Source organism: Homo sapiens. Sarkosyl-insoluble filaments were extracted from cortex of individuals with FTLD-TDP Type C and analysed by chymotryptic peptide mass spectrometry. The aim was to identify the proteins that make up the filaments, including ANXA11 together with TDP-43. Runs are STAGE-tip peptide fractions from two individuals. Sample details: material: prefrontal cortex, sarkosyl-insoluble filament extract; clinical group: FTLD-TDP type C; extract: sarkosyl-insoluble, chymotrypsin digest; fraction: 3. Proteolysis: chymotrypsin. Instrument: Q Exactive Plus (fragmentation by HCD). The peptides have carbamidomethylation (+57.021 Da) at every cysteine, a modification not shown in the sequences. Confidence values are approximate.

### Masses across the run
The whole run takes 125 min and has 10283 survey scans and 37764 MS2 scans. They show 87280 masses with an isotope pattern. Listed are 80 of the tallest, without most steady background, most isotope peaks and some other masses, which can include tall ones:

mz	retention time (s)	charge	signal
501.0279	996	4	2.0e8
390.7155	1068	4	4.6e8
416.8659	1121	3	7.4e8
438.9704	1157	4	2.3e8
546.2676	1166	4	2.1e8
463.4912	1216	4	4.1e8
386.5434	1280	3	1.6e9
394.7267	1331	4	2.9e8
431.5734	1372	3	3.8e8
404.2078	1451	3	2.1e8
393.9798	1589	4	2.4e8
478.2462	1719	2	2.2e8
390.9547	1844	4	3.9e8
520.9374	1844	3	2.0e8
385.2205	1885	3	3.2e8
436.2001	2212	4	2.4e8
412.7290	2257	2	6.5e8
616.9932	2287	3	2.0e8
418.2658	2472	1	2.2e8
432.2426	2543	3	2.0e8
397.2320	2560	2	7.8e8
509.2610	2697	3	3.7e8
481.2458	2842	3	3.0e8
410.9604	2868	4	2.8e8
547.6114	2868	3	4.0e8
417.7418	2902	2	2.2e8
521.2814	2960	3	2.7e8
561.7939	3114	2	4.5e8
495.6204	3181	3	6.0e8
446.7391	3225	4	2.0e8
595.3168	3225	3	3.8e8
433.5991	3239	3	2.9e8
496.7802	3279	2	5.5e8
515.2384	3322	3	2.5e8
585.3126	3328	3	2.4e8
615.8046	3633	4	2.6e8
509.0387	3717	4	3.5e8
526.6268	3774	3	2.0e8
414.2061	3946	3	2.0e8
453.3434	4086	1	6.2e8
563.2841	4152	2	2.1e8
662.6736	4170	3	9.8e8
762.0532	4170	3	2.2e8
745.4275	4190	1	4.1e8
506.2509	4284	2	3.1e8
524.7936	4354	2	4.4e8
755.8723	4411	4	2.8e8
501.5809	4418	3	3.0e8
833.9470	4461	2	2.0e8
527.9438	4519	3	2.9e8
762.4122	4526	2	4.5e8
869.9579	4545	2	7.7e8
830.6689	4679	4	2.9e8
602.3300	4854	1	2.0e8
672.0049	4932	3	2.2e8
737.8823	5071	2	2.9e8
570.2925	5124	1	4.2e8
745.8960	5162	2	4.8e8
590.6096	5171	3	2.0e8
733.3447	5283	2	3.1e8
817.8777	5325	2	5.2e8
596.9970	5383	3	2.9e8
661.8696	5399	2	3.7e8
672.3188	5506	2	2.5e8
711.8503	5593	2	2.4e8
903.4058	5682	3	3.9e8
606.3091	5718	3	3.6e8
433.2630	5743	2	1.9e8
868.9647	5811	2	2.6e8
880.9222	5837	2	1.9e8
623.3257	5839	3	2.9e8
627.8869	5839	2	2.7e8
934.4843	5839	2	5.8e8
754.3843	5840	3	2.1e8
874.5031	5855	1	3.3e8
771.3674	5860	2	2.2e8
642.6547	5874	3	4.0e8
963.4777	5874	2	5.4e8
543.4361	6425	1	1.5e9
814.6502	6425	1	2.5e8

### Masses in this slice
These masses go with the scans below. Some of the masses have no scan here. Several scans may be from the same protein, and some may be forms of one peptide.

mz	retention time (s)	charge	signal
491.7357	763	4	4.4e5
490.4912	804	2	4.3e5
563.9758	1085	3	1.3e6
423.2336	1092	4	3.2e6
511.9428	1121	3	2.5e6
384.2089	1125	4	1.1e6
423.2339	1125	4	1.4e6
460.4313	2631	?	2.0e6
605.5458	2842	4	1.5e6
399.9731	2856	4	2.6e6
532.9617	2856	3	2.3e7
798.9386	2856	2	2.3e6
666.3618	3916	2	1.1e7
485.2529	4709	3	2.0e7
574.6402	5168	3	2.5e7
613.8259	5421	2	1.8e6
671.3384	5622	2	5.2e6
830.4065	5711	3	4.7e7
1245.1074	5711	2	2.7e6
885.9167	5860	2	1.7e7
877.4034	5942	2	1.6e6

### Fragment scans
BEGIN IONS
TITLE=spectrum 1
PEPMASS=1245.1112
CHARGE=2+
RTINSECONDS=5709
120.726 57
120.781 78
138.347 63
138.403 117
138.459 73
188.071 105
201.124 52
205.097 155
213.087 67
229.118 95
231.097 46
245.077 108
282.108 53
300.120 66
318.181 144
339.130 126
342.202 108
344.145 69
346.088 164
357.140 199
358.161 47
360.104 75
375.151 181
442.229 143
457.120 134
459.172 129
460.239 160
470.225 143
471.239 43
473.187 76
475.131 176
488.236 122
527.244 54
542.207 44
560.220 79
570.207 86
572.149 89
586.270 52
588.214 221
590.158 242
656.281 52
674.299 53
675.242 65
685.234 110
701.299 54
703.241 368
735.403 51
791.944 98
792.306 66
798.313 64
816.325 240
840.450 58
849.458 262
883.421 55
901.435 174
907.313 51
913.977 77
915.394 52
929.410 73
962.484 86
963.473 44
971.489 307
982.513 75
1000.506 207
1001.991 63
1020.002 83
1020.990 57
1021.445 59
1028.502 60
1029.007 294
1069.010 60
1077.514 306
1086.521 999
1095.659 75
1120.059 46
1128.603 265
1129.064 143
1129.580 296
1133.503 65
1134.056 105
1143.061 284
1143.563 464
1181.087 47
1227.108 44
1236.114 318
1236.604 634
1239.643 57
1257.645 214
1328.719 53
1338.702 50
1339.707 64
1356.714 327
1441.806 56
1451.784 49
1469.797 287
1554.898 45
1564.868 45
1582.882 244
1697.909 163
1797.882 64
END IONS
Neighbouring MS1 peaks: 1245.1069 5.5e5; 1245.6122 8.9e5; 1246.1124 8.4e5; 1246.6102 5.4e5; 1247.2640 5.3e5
ID: ETSGIGEARVKEVLLDEDDDLW [0.99]
Protein: Syntaxin-binding protein 1 (STXBP1, P61764)
Peak assignments: y1 205.097 | y2 318.181 | y6 792.306 | y9 1133.503 | b2 231.097 | b4 375.151 | b5 488.236 | b7 674.299 | b9 901.435 | b10 1000.506 | b11 1128.603 | b12 1257.645 | b13 1356.714 | b14 1469.797 | b14 2+ 735.403 | b15 1582.882 | b15 2+ 791.944 | b16 1697.909 | b16 2+ 849.458 | b17 2+ 913.977 | b18 2+ 971.489 | b19 2+ 1029.007 | b20 2+ 1086.521 | b21 2+ 1143.061 | b2-H2O 213.087 | b3-H2O 300.120 | b4-H2O 357.140 | b5-H2O 470.225 | b6-H2O 527.244 | b9-H2O 883.421 | b12-H2O 1239.643 | b13-H2O 1338.702 | b14-H2O 1451.784 | b15-H2O 1564.868 | b16-H2O 2+ 840.450 | b18-H2O 2+ 962.484 | b19-H2O 2+ 1020.002 | b20-H2O 2+ 1077.514 | b21-H2O 2+ 1134.056 | a5 460.239 | a13 1328.719 | a14 1441.806 | precursor-NH3 2+ 1236.604 | EV-CO internal 201.124 | EV internal 229.118 | DE internal 245.077 | EVL internal 342.202 | DDL internal 344.145 | DDD internal 346.088 | LDE internal 358.161 | DED internal 360.104 | DDDL internal 459.172 | LDED internal 473.187 | DEDD internal 475.131 | b21 2+ isotope 1143.563 | b13-H2O isotope 1339.707

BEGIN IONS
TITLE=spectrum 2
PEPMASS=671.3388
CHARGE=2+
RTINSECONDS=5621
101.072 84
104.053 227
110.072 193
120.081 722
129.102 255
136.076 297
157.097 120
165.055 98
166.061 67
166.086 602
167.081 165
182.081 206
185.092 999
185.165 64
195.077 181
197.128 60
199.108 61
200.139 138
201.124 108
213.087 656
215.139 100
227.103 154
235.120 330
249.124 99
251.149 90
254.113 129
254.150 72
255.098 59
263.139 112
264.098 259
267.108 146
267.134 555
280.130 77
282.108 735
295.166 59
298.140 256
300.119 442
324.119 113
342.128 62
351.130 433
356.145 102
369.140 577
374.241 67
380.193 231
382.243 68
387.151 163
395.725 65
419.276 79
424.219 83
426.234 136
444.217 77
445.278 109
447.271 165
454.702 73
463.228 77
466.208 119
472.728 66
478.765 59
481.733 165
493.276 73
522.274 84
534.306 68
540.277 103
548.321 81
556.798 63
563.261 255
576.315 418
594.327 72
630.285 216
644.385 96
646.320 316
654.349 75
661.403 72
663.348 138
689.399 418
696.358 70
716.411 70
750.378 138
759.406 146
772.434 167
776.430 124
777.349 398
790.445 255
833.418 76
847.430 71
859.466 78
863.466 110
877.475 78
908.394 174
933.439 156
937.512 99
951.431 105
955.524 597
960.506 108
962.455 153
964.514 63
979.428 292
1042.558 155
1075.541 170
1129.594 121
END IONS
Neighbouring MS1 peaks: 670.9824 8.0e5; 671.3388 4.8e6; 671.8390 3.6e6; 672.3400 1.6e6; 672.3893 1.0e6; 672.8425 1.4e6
ID: DPSSPVLHELTF [0.99]
Protein: Syntaxin-binding protein 1 (STXBP1, P61764)
Peak assignments: y1 166.086 | y2 267.134 | y5 646.320 | y6 759.406 | y8 955.524 | y9 1042.558 | y10 1129.594 | b2 213.087 | b3 300.119 | b4 387.151 | b7 696.358 | b8 833.418 | b9 962.455 | b9 2+ 481.733 | b10 1075.541 | y2-H2O 249.124 | y8-H2O 937.512 | b2-H2O 195.077 | b3-H2O 282.108 | b4-H2O 369.140 | b9-H2O 2+ 472.728 | a2 185.092 | PV internal 197.128 | LT internal 215.139 | LH internal 251.149 | HE internal 267.108 | LHE internal 380.193 | PVLH internal 447.271 | LHEL internal 493.276 | PVLHE internal 576.315 | PVLHEL internal 689.399 | imm H 110.072 | imm F 120.081

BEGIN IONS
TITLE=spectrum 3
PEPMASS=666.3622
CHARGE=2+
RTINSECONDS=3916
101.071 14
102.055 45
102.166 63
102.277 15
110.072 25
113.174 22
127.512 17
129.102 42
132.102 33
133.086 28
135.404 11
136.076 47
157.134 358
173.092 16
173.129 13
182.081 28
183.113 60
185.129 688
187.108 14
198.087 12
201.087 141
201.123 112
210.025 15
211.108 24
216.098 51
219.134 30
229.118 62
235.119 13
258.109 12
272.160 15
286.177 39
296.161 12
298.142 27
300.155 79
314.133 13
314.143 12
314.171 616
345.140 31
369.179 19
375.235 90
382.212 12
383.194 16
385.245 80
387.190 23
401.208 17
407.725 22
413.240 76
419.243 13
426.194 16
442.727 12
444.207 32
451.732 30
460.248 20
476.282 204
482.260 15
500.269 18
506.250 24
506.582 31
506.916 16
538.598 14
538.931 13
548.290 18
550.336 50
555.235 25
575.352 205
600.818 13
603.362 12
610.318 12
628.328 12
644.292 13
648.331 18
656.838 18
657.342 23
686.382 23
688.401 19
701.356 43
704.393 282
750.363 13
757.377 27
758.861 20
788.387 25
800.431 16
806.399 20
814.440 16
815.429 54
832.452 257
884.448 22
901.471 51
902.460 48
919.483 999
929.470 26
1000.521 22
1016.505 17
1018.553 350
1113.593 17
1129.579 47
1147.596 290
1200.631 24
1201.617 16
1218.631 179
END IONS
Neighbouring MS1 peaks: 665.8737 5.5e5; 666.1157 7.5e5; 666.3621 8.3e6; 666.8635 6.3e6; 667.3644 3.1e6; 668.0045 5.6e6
ID: IAEVSQEVTRSL [0.99]
Protein: Syntaxin-binding protein 1 (STXBP1, P61764)
Peak assignments: y1 132.102 | y2 219.134 | y3 375.235 | y4 476.282 | y5 575.352 | y6 704.393 | y7 832.452 | y8 919.483 | y8 2+ 460.248 | y9 1018.553 | y10 1147.596 | y11 1218.631 | b2 185.129 | b3 314.171 | b4 413.240 | b5 500.269 | b6 628.328 | b7 757.377 | b10 1113.593 | b11 1200.631 | b11 2+ 600.818 | y2-H2O 201.123 | y6-H2O 686.382 | y7-H2O 814.440 | y7-NH3 815.429 | y7-H2O 2+ 407.725 | y8-H2O 901.471 | y8-NH3 902.460 | y8-NH3 2+ 451.732 | y10-H2O 1129.579 | y11-NH3 1201.617 | b3-H2O 296.161 | b5-H2O 482.260 | b6-H2O 610.318 | b10-H2O 2+ 548.290 | a2 157.134 | a3 286.177 | a4 385.245 | AE-CO internal 173.092 | VS internal 187.108 | SQ-H2O internal 198.087 | AE internal 201.087 | EV-H2O internal 211.108 | SQ internal 216.098 | EV internal 229.118 | QE internal 258.109 | AEV internal 300.155 | SQE internal 345.140 | AEVS internal 387.190 | EVSQ internal 444.207 | imm Q 101.071 | imm E 102.055

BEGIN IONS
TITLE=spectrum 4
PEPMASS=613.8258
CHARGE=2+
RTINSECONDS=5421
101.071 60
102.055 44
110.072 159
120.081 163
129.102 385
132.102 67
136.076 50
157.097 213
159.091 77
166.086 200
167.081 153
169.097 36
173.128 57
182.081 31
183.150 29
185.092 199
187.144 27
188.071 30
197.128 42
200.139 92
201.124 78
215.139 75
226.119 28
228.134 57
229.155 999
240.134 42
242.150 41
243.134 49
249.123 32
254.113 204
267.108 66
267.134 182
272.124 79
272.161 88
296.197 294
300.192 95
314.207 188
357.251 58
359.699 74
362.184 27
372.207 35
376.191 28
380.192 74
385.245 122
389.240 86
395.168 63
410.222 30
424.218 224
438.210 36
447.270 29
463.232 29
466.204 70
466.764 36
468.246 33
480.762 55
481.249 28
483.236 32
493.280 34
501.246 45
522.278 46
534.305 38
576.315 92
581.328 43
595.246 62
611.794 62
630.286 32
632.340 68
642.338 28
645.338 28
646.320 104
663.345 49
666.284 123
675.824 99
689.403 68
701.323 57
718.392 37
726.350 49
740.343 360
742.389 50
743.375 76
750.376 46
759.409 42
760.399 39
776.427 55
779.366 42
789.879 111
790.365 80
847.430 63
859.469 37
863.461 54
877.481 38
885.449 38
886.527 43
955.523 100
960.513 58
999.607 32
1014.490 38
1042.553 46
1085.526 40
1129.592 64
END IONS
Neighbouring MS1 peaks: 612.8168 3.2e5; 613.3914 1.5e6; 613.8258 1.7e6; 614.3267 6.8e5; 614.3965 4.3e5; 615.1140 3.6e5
Against scan 2, the neutral mass is about 115.03 Da lighter. Shared peaks include that scan's y1, y2, y5, y6, y8, y9 and y10. Moved by the same mass: scan 2's b3 to 185.092 (b2 here), b4 to 272.124 (b3 here), b7 to 581.328 (b6 here), b8 to 718.392 (b7 here), b9 to 847.430 (b8 here).
ID: PSSPVLHELTF [0.99]
Protein: Syntaxin-binding protein 1 (STXBP1, P61764)
Peak assignments: y1 166.086 | y2 267.134 | y5 646.320 | y6 759.409 | y8 955.523 | y9 1042.553 | y10 1129.592 | b2 185.092 | b3 272.124 | b5 468.246 | b6 581.328 | b7 718.392 | b7 2+ 359.699 | b8 847.430 | b8 2+ 424.218 | b9 960.513 | b9 2+ 480.762 | y2-H2O 249.123 | b2-H2O 167.081 | b3-H2O 254.113 | b10-H2O 2+ 522.278 | a2 157.097 | LHE-H2O internal 362.184 | LHE internal 380.192 | PVLH internal 447.270 | LHEL internal 493.280 | PVLHE internal 576.315 | PVLHEL internal 689.403 | imm E 102.055 | imm H 110.072 | imm F 120.081

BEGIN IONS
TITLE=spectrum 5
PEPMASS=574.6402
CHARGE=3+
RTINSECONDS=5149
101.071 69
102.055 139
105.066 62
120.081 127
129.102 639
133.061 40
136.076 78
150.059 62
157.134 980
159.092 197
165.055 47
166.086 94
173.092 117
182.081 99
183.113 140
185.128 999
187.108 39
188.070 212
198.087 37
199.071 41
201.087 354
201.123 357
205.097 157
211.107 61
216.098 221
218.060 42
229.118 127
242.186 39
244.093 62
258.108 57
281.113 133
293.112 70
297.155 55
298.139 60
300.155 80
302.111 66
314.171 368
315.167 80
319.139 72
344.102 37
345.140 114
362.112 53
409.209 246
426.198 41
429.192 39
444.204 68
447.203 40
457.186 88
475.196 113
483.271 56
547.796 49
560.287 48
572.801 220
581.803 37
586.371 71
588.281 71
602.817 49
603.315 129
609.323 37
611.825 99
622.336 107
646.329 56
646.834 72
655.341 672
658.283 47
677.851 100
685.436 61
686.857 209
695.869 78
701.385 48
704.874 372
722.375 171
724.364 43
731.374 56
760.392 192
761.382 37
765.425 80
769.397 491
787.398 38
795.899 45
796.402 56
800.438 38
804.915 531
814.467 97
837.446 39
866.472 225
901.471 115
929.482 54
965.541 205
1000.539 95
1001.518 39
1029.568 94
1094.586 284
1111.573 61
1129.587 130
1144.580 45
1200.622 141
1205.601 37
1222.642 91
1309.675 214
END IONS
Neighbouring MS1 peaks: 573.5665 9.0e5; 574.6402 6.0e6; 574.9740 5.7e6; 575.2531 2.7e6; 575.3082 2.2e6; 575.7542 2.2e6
Against scan 3, this peptide measures about 390.19 Da heavier. Shared peaks include that scan's b2, b3 and b11. Shifted by that mass: that scan's y2 to 609.323 (y5 here), y3 to 765.425 (y6 here), y4 to 866.472 (y7 here), y5 to 965.541 (y8 here), y6 to 1094.586 (y9 here).
ID: IAEVSQEVTRSLKDF [0.99]
Protein: Syntaxin-binding protein 1 (STXBP1, P61764)
Peak assignments: y1 166.086 | y2 281.113 | y3 409.209 | y5 609.323 | y6 765.425 | y7 866.472 | y8 965.541 | y8 2+ 483.271 | y9 1094.586 | y9 2+ 547.796 | y10 1222.642 | y10 2+ 611.825 | y11 1309.675 | y11 2+ 655.341 | y12 2+ 704.874 | y13 2+ 769.397 | y14 2+ 804.915 | b2 185.128 | b3 314.171 | b11 1200.622 | y10-H2O 2+ 602.817 | y10-NH3 2+ 603.315 | y11-H2O 2+ 646.329 | y11-NH3 2+ 646.834 | y12-H2O 2+ 695.869 | y13-H2O 2+ 760.392 | y14-NH3 2+ 796.402 | a2 157.134 | AE-CO internal 173.092 | VT-H2O internal 183.113 | VS internal 187.108 | SQ-H2O internal 198.087 | AE internal 201.087 | VT internal 201.123 | EV-H2O internal 211.107 | SQ internal 216.098 | EV internal 229.118 | LK internal 242.186 | QE internal 258.108 | VSQ-H2O internal 297.155 | AEV internal 300.155 | VSQ internal 315.167 | SQE internal 345.140 | imm Q 101.071 | imm E 102.055 | imm F 120.081

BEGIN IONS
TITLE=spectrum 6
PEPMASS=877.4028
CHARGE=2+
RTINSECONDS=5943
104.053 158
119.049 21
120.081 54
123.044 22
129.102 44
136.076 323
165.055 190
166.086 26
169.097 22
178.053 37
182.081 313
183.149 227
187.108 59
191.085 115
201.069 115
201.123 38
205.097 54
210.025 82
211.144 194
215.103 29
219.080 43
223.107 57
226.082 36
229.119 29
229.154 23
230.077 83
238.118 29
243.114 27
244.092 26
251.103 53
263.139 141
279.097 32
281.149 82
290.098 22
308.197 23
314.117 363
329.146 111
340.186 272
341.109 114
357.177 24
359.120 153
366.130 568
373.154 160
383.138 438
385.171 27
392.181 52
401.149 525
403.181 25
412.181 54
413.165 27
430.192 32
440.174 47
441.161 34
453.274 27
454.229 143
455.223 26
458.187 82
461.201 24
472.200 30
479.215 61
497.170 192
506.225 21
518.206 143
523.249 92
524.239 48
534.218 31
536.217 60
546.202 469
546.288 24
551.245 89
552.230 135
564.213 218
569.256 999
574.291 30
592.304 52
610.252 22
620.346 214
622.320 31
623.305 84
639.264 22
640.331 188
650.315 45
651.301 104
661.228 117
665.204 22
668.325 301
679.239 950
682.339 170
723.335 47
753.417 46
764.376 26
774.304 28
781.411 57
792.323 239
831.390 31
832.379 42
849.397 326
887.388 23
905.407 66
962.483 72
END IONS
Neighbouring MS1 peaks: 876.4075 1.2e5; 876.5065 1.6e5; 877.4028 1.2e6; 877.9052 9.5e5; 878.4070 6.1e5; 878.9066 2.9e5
ID: [Gln->pyro-Glu]-QAMSYDLLPIENDVY [0.99]
Protein: Syntaxin-binding protein 1 (STXBP1, P61764)
Peak assignments: y1 182.081 | y2 281.149 | y5 639.264 | y7 849.397 | y8 962.483 | b3 314.117 | b4 401.149 | b5 564.213 | b6 679.239 | b7 792.323 | b8 905.407 | y2-H2O 263.139 | y7-H2O 831.390 | y7-NH3 832.379 | b4-H2O 383.138 | b5-H2O 546.202 | b6-H2O 661.228 | a4 373.154 | a5 536.217 | NDV internal 329.146 | PIE internal 340.186 | END-H2O internal 341.109 | IEN internal 357.177 | END internal 359.120 | SYD internal 366.130 | YDL internal 392.181 | LPIE internal 453.274 | PIEN internal 454.229 | ENDV internal 458.187 | SYDL internal 479.215 | MSYD internal 497.170 | PIEND internal 569.256 | PIENDV internal 668.325 | imm M 104.053 | imm Y 136.076

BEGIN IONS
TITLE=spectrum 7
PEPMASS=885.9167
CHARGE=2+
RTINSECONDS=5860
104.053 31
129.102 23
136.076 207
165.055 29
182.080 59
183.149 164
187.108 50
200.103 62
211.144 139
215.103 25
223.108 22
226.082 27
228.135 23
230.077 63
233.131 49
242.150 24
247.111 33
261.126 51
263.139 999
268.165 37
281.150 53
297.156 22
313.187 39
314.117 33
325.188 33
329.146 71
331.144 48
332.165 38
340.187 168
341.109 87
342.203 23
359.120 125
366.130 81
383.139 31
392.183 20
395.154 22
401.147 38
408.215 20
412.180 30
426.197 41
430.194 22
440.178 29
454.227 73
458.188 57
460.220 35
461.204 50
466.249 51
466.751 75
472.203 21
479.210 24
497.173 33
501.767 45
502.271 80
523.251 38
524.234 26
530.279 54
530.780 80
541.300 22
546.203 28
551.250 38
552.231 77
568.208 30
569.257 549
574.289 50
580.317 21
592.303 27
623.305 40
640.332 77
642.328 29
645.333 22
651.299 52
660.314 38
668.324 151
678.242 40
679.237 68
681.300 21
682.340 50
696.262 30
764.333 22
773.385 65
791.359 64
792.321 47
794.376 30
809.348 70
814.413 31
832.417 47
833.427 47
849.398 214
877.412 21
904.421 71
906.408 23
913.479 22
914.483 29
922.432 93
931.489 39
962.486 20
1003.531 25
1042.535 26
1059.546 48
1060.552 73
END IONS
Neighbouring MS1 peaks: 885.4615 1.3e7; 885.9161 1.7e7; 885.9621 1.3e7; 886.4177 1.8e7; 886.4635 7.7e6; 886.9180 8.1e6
Against scan 6, the neutral mass is about 17.03 Da heavier. Recurring here: that scan's y1, y2, y7 and y8. Shifted by that mass: that scan's b3 to 331.144, b6 to 696.262, b7 to 809.348, b8 to 922.432.
ID: QAMSYDLLPIENDVY [0.99]
Protein: Syntaxin-binding protein 1 (STXBP1, P61764)
Peak assignments: y1 182.080 | y2 281.150 | y7 849.398 | y8 962.486 | b2 200.103 | b3 331.144 | b6 696.262 | b7 809.348 | b8 922.432 | y2-H2O 263.139 | b3-NH3 314.117 | b4-NH3 401.147 | b6-NH3 679.237 | b7-NH3 792.321 | b8-H2O 904.421 | imm M 104.053 | imm Y 136.076

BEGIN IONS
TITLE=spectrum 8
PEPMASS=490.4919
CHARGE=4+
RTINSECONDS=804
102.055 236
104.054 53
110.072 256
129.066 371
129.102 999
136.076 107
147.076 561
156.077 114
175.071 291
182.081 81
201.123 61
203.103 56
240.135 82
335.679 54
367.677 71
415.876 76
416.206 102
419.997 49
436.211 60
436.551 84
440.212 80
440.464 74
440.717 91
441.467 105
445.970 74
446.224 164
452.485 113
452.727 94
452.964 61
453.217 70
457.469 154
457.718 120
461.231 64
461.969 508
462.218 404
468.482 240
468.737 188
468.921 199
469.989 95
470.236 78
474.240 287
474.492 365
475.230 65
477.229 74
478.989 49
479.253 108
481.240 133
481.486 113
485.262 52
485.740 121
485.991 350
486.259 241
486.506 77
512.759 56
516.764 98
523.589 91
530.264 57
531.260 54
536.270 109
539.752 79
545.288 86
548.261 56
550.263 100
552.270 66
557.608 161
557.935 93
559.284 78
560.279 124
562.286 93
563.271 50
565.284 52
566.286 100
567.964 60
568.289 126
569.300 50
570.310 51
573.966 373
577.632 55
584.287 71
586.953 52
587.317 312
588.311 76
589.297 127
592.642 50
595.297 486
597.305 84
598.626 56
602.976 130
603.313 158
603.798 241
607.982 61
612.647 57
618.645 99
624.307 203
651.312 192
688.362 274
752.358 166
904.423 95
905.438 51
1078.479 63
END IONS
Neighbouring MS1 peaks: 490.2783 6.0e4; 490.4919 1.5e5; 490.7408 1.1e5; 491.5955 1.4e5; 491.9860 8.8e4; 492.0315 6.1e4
ID: SSSKRMNTGEKTTM[Oxidation]RDL via the M+1 peak [0.99]
Protein: Syntaxin-binding protein 1 (STXBP1, P61764)
Peak assignments: y4 550.263 | y5 651.312 | y6 752.358 | y10 2+ 584.287 | y13 3+ 523.589 | y14 3+ 566.286 | y15 3+ 595.297 | y16 3+ 624.307 | y16 4+ 468.482 | b2 175.071 | b9 2+ 475.230 | b10 2+ 539.752 | b11 2+ 603.798 | b12 3+ 436.551 | b13 3+ 470.236 | y5-CH4SO 587.317 | y6-CH4SO 688.362 | y6-H2O 2+ 367.677 | a2 147.076 | precursor-CH4SO 4+ 474.240 | precursor-H2O 4+ 485.740 | imm E 102.055 | imm M 104.054 | y16 4+ isotope 468.737 | precursor-CH4SO 4+ isotope 474.492 | precursor-H2O 4+ isotope 485.991

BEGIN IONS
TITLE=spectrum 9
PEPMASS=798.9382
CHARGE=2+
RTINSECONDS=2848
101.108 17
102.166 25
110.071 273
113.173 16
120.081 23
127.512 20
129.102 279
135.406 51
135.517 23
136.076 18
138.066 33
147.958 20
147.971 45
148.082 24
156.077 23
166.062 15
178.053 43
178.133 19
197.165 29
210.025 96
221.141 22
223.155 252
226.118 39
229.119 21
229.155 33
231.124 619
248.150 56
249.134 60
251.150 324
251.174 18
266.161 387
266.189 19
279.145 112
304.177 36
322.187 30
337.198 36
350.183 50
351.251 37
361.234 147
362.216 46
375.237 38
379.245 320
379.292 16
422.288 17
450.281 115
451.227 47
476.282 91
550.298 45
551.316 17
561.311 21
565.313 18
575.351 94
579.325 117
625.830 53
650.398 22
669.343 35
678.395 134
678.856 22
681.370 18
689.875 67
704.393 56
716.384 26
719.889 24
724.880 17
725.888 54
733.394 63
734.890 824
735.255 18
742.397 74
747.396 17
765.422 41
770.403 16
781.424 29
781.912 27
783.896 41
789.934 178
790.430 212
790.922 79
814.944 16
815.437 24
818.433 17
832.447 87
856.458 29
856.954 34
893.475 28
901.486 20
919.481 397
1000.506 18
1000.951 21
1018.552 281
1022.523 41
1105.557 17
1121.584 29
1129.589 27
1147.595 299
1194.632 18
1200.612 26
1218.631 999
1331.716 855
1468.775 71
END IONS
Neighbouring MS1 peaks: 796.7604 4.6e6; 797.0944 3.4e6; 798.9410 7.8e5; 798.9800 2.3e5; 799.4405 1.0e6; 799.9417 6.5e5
Relative to scan 3, the neutral mass is about 265.15 Da heavier. Shared peaks include scan 3's y4, y5, y6, y7, y8, y9, y10 and y11. Moved by the same mass: that scan's b2 to 450.281 (b4 here), b3 to 579.325 (b5 here), b4 to 678.395 (b6 here), b5 to 765.422 (b7 here), b6 to 893.475 (b8 here).
ID: KHIAEVSQEVTRSL [0.99]
Protein: Syntaxin-binding protein 1 (STXBP1, P61764)
Peak assignments: y3 375.237 | y4 476.282 | y5 575.351 | y6 704.393 | y7 832.447 | y8 919.481 | y9 1018.552 | y10 1147.595 | y11 1218.631 | y12 1331.716 | y13 1468.775 | y13 2+ 734.890 | b2 266.161 | b3 379.245 | b4 450.281 | b5 579.325 | b6 678.395 | b7 765.422 | b8 893.475 | b9 1022.523 | b10 1121.584 | b12 2+ 689.875 | b13 2+ 733.394 | y10-H2O 1129.589 | y11-H2O 1200.612 | y13-H2O 2+ 725.888 | b2-H2O 248.150 | b2-NH3 249.134 | b3-H2O 361.234 | b3-NH3 362.216 | b13-NH3 2+ 724.880 | a1 101.108 | a3 351.251 | a4 422.288 | a6 650.398 | precursor-H2O 2+ 789.934 | precursor-NH3 2+ 790.430 | HI-CO internal 223.155 | EV internal 229.119 | HI internal 251.150 | HIA internal 322.187 | HIAE internal 451.227 | imm H 110.071

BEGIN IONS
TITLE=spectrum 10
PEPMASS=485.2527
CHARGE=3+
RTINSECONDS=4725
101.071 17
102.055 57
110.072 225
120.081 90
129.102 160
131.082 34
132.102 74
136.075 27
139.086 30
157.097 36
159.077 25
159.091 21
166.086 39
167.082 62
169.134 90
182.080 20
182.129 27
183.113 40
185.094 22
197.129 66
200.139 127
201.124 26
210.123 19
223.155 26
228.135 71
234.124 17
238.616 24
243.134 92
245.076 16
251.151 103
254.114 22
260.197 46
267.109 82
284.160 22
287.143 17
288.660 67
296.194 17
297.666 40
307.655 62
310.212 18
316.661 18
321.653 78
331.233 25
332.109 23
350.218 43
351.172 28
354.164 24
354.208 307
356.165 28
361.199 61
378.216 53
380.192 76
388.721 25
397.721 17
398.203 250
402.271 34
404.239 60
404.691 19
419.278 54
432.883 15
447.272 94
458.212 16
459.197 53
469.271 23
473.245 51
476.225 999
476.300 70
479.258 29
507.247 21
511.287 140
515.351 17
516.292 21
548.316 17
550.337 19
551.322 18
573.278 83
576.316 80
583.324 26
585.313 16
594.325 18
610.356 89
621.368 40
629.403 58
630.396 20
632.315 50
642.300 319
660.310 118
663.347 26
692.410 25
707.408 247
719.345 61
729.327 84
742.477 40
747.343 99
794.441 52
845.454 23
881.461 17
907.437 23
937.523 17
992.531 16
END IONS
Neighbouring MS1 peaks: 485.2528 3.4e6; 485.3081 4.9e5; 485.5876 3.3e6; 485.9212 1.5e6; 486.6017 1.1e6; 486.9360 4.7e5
ID: RGFDPSSPVLHEL [0.99]
Protein: Syntaxin-binding protein 1 (STXBP1, P61764)
Peak assignments: y1 132.102 | y3 398.203 | y4 511.287 | y5 610.356 | y6 707.408 | y6 2+ 354.208 | y7 794.441 | y7 2+ 397.721 | b3 361.199 | b4 476.225 | b4 2+ 238.616 | b5 573.278 | b5 2+ 287.143 | b6 660.310 | b7 747.343 | y2-H2O 243.134 | y3-H2O 380.192 | y7-H2O 2+ 388.721 | b4-H2O 458.212 | b4-NH3 459.197 | b6-H2O 642.300 | b6-H2O 2+ 321.653 | b7-H2O 729.327 | a6 632.315 | a7 719.345 | PS-CO internal 157.097 | PS-H2O internal 167.082 | PV-CO internal 169.134 | PS internal 185.094 | PV internal 197.129 | LH-CO internal 223.155 | LH internal 251.151 | HE internal 267.109 | SPV internal 284.160 | PVL internal 310.212 | VLH internal 350.218 | PVLH internal 447.272 | VLHE internal 479.258 | PVLHE internal 576.316 | imm E 102.055 | imm H 110.072 | imm F 120.081

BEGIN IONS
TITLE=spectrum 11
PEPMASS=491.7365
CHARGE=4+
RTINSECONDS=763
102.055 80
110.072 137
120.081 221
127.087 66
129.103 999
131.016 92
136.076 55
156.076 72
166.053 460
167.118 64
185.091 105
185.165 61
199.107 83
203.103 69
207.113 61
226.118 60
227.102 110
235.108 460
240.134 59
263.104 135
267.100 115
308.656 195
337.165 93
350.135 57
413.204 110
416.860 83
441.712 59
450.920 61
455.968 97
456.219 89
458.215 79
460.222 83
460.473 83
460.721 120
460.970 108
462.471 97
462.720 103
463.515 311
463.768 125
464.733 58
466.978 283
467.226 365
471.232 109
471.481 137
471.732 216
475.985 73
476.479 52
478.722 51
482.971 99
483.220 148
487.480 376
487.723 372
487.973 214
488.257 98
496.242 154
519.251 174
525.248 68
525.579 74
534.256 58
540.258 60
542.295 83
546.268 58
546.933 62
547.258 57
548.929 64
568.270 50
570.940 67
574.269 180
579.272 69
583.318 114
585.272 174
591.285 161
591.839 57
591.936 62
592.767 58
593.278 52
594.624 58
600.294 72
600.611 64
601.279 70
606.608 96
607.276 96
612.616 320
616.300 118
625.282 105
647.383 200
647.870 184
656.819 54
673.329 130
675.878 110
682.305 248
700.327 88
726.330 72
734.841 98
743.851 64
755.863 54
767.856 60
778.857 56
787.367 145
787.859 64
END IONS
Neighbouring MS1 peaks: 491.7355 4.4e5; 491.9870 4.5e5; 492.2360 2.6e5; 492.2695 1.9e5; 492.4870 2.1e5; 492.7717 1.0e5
ID: KDFSSSKRMNTGEKTTM[Oxidation] [0.99]
Protein: Syntaxin-binding protein 1 (STXBP1, P61764)
Peak assignments: y1 166.053 | y2 267.100 | y4 496.242 | y5 625.282 | y6 682.305 | y10 2+ 592.767 | y11 2+ 656.819 | y12 3+ 467.226 | y13 2+ 743.851 | y14 2+ 787.367 | y14 3+ 525.248 | y15 3+ 574.269 | y16 3+ 612.616 | b10 2+ 591.285 | b13 2+ 734.841 | b16 3+ 600.294 | y2-CH4SO 203.103 | y3-H2O 350.135 | y5-H2O 607.276 | y14-NH3 2+ 778.857 | b2-H2O 226.118 | b2-NH3 227.102 | b4-H2O 460.222 | b13-NH3 2+ 726.330 | precursor-NH3 4+ 487.480 | imm E 102.055 | imm F 120.081 | y14 3+ isotope 525.579

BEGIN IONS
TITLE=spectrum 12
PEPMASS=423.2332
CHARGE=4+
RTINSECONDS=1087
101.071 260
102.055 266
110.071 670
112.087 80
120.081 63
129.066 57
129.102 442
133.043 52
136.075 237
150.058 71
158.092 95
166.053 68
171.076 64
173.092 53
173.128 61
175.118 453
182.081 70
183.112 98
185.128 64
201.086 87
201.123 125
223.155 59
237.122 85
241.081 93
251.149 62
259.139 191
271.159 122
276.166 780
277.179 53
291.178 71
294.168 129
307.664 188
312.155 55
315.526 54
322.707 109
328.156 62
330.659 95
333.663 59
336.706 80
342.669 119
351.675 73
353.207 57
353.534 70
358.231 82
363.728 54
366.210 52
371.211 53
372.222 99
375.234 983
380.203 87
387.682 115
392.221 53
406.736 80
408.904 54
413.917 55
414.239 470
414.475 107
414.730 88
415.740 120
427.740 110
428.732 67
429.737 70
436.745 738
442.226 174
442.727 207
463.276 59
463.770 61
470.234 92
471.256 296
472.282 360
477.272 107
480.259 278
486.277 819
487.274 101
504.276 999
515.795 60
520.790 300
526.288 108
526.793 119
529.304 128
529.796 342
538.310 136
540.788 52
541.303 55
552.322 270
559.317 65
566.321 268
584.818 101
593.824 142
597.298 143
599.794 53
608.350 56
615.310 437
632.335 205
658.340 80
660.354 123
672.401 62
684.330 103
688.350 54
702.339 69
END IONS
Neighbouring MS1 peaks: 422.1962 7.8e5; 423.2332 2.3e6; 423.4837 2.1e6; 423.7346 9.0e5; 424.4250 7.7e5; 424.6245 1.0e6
ID: RHKHIAEVSQEVTR [0.99]
Protein: Syntaxin-binding protein 1 (STXBP1, P61764)
Peak assignments: y1 175.118 | y2 276.166 | y3 375.234 | y4 504.276 | y5 632.335 | b2 294.168 | b4 559.317 | b5 672.401 | b5 2+ 336.706 | b6 2+ 372.222 | b7 2+ 436.745 | b8 2+ 486.277 | b9 2+ 529.796 | b9 3+ 353.534 | b10 2+ 593.824 | b11 2+ 658.340 | y1-NH3 158.092 | y2-NH3 259.139 | y5-NH3 615.310 | y5-H2O 2+ 307.664 | y6-NH3 702.339 | y6-NH3 2+ 351.675 | b4-H2O 541.303 | b4-H2O 2+ 271.159 | b7-H2O 2+ 427.740 | b8-H2O 2+ 477.272 | b9-H2O 2+ 520.790 | b10-H2O 2+ 584.818 | AE-CO internal 173.092 | VT-CO internal 173.128 | VT-H2O internal 183.112 | IA internal 185.128 | AE internal 201.086 | VT internal 201.123 | HI-CO internal 223.155 | HI internal 251.149 | imm Q 101.071 | imm E 102.055 | imm H 110.071 | imm R-NH3 112.087

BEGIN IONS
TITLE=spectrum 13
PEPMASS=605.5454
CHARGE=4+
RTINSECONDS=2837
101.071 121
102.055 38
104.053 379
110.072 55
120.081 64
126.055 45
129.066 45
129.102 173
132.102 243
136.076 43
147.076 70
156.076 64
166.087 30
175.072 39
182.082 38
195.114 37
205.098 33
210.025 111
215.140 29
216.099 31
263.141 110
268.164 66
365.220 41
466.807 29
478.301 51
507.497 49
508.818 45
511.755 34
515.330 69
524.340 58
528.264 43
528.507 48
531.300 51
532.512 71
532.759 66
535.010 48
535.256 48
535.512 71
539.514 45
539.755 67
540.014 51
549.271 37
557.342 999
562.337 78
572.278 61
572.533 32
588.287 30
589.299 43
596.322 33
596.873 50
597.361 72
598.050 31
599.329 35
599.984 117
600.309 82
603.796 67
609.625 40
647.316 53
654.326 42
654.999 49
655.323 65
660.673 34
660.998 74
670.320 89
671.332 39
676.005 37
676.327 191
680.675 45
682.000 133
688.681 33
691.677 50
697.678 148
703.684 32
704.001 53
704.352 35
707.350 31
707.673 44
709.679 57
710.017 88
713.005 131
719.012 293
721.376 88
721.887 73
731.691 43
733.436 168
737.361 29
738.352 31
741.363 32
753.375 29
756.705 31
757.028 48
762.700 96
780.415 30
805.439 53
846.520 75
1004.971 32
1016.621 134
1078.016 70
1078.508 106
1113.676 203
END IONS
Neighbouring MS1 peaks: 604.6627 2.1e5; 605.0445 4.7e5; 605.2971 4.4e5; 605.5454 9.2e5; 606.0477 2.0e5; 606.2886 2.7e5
ID: SSSKRMNTGEKTTM[Oxidation]RDLSQML via the M+2 peak [0.85]; or anything else [0.15]
Protein: Syntaxin-binding protein 1 (STXBP1, P61764)
Peak assignments: y1 132.102 | y2 263.141 | b2 175.072 | b10 1078.508 | b10 2+ 539.755 | b11 2+ 603.796 | b12 2+ 654.326 | b16 3+ 609.625 | b17 3+ 647.316 | b18 3+ 676.327 | b19 2+ 1078.016 | b19 3+ 719.012 | b20 3+ 762.700 | b18-H2O 2+ 1004.971 | a2 147.076 | imm Q 101.071 | imm E 102.055 | imm M 104.053

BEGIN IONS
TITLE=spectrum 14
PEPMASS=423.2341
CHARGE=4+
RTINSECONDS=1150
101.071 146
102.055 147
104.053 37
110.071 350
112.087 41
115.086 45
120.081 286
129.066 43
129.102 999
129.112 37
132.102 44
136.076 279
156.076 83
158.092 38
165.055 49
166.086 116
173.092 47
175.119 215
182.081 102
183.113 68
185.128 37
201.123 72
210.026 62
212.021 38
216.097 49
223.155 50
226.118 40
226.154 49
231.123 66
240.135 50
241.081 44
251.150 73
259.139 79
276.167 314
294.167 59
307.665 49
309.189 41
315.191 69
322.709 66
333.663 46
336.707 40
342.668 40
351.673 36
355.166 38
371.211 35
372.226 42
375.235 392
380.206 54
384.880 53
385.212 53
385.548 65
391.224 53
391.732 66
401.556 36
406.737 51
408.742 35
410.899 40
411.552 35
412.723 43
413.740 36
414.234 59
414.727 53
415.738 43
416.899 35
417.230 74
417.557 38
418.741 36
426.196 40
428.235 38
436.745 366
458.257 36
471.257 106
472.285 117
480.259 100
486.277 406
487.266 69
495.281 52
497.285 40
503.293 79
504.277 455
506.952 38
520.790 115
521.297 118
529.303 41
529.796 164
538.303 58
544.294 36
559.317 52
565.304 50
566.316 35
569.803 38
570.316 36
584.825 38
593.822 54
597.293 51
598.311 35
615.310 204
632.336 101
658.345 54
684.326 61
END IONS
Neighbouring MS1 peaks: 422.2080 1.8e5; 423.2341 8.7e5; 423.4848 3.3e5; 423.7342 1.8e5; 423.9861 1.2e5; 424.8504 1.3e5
The same precursor as scan 12. The peaks in common include scan 12's b9 2+, b10 2+, b11 2+, y1, y2, y3, y4 and y5.
ID: RHKHIAEVSQEVTR [0.99]
Protein: Syntaxin-binding protein 1 (STXBP1, P61764)
Peak assignments: y1 175.119 | y2 276.167 | y3 375.235 | y4 504.277 | y5 632.336 | b2 294.167 | b4 559.317 | b5 2+ 336.707 | b6 2+ 372.226 | b7 2+ 436.745 | b8 2+ 486.277 | b9 2+ 529.796 | b10 2+ 593.822 | b11 2+ 658.345 | y1-NH3 158.092 | y2-NH3 259.139 | y5-NH3 615.310 | y5-H2O 2+ 307.665 | y6-NH3 2+ 351.673 | b7-NH3 2+ 428.235 | b9-H2O 2+ 520.790 | b10-H2O 2+ 584.825 | a1 129.112 | imm Q 101.071 | imm E 102.055 | imm H 110.071 | imm R-NH3 112.087

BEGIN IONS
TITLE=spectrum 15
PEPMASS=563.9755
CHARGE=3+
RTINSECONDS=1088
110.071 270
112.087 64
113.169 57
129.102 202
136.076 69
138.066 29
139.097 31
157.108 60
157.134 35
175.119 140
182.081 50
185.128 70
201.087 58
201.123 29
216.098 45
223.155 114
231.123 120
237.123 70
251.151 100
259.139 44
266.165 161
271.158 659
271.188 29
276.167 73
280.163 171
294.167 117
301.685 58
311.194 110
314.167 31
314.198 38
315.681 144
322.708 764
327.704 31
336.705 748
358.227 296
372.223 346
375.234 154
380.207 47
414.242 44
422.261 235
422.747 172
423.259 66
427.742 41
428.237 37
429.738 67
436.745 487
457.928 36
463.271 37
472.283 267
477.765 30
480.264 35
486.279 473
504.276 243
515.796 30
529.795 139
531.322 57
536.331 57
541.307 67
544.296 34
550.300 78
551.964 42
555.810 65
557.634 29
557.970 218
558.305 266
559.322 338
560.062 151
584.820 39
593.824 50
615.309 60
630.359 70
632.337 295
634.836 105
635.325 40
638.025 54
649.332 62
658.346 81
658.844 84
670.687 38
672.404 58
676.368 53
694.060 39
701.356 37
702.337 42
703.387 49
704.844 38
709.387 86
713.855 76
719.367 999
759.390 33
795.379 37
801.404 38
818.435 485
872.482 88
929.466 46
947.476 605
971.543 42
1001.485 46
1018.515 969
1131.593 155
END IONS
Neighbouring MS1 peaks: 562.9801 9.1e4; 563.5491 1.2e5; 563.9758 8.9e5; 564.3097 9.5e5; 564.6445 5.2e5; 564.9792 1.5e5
The same neutral mass as scan 12, at another charge and at about the same time. Recurring here: scan 12's b9 2+, b10 2+, b11 2+, y1, y2, y3, y4 and y5.
ID: RHKHIAEVSQEVTR [0.99]
Protein: Syntaxin-binding protein 1 (STXBP1, P61764)
Peak assignments: y1 175.119 | y2 276.167 | y3 375.234 | y4 504.276 | y5 632.337 | y6 719.367 | y7 818.435 | y8 947.476 | y9 1018.515 | y10 1131.593 | y11 2+ 634.836 | b2 294.167 | b3 422.261 | b4 559.322 | b4 2+ 280.163 | b5 672.404 | b5 2+ 336.705 | b6 2+ 372.223 | b7 872.482 | b7 2+ 436.745 | b8 971.543 | b8 2+ 486.279 | b9 2+ 529.795 | b10 2+ 593.824 | b11 2+ 658.346 | y1-H2O 157.108 | y2-NH3 259.139 | y5-NH3 615.309 | y6-H2O 701.356 | y6-NH3 702.337 | y7-NH3 801.404 | y8-H2O 929.466 | y9-NH3 1001.485 | b4-H2O 541.307 | b4-H2O 2+ 271.158 | b5-H2O 2+ 327.704 | b7-H2O 2+ 427.742 | b7-NH3 2+ 428.237 | b8-NH3 2+ 477.765 | b10-H2O 2+ 584.820 | a4 531.322 | precursor-H2O 3+ 557.970 | precursor-NH3 3+ 558.305 | IA-CO internal 157.134 | IA internal 185.128 | AE internal 201.087 | VT internal 201.123 | SQ internal 216.098 | HI-CO internal 223.155 | HI internal 251.151 | imm H 110.071 | imm R-NH3 112.087 | b11 2+ isotope 658.844

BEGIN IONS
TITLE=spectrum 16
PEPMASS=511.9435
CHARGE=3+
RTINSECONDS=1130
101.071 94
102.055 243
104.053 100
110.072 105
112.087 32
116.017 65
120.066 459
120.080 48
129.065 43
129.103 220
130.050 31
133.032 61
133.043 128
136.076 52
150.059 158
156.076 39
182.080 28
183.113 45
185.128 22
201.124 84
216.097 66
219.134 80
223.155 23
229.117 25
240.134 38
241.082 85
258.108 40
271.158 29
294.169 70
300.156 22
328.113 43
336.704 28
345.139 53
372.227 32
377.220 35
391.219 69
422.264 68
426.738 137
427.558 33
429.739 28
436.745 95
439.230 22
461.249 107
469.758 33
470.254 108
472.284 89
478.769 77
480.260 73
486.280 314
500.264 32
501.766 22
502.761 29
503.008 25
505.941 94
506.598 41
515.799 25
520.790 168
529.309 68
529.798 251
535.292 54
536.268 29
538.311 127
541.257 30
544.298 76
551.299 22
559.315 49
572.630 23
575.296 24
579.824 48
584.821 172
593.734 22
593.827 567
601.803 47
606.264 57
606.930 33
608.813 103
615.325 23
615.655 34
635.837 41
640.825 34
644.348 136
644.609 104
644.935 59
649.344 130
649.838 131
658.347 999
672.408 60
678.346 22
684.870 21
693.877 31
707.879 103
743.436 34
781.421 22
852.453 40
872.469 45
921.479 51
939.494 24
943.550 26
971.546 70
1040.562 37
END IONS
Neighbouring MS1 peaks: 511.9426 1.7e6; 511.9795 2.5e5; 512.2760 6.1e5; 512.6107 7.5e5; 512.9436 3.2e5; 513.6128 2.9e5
Compared with scan 12, this peptide measures about 156.10 Da lighter. Shared peaks include that scan's b5, b5 2+, b6 2+, b7 2+, b8 2+, b9 2+, b10 2+ and b11 2+. Shifted by that mass: that scan's y2 to 120.066 (y1 here), y3 to 219.134 (y2 here).
ID: RHKHIAEVSQEVT [0.99]
Protein: Syntaxin-binding protein 1 (STXBP1, P61764)
Peak assignments: y1 120.066 | y2 219.134 | b2 294.169 | b3 422.264 | b4 559.315 | b5 672.408 | b5 2+ 336.704 | b6 743.436 | b6 2+ 372.227 | b7 872.469 | b7 2+ 436.745 | b8 971.546 | b8 2+ 486.280 | b9 2+ 529.798 | b10 2+ 593.827 | b11 2+ 658.347 | b12 2+ 707.879 | y1-H2O 102.055 | y2-H2O 201.124 | b4-H2O 2+ 271.158 | b9-H2O 1040.562 | b9-H2O 2+ 520.790 | b10-H2O 2+ 584.821 | b11-H2O 2+ 649.344 | b11-NH3 2+ 649.838 | precursor-H2O 3+ 505.941 | IA internal 185.128 | SQ internal 216.097 | EV internal 229.117 | QE internal 258.108 | AEV internal 300.156 | SQE internal 345.139 | imm Q 101.071 | imm H 110.072 | imm R-NH3 112.087

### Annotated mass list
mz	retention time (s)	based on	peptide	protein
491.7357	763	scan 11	KDFSSSKRMNTGEKTTM[Oxidation]	STXBP1
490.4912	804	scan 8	SSSKRMNTGEKTTM[Oxidation]RDL via the M+1 peak	STXBP1
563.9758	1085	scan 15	RHKHIAEVSQEVTR	STXBP1
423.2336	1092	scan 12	RHKHIAEVSQEVTR	STXBP1
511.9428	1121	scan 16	RHKHIAEVSQEVT	STXBP1
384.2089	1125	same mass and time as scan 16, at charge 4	RHKHIAEVSQEVT	STXBP1
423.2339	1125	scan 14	RHKHIAEVSQEVTR	STXBP1
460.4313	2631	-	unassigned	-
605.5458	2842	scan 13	SSSKRMNTGEKTTM[Oxidation]RDLSQML via the M+2 peak	STXBP1
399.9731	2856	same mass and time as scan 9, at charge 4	KHIAEVSQEVTRSL	STXBP1
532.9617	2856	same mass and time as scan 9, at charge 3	KHIAEVSQEVTRSL	STXBP1
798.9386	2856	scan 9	KHIAEVSQEVTRSL	STXBP1
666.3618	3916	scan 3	IAEVSQEVTRSL	STXBP1
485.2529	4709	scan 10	RGFDPSSPVLHEL	STXBP1
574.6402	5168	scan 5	IAEVSQEVTRSLKDF	STXBP1
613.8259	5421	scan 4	PSSPVLHELTF	STXBP1
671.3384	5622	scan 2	DPSSPVLHELTF	STXBP1
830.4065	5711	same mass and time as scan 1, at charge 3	ETSGIGEARVKEVLLDEDDDLW	STXBP1
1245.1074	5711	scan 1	ETSGIGEARVKEVLLDEDDDLW	STXBP1
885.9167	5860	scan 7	QAMSYDLLPIENDVY	STXBP1
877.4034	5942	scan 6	[Gln->pyro-Glu]-QAMSYDLLPIENDVY	STXBP1

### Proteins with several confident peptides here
- Scans 1, 2, 3, 4, 5, 6, 7, 8, 9, 10, 11, 12, 13, 14, 15 and 16: 13 peptides of Syntaxin-binding protein 1 (STXBP1, P61764). These scans cover residues 235-264, 267-288 and 292-331 of its 594 residues.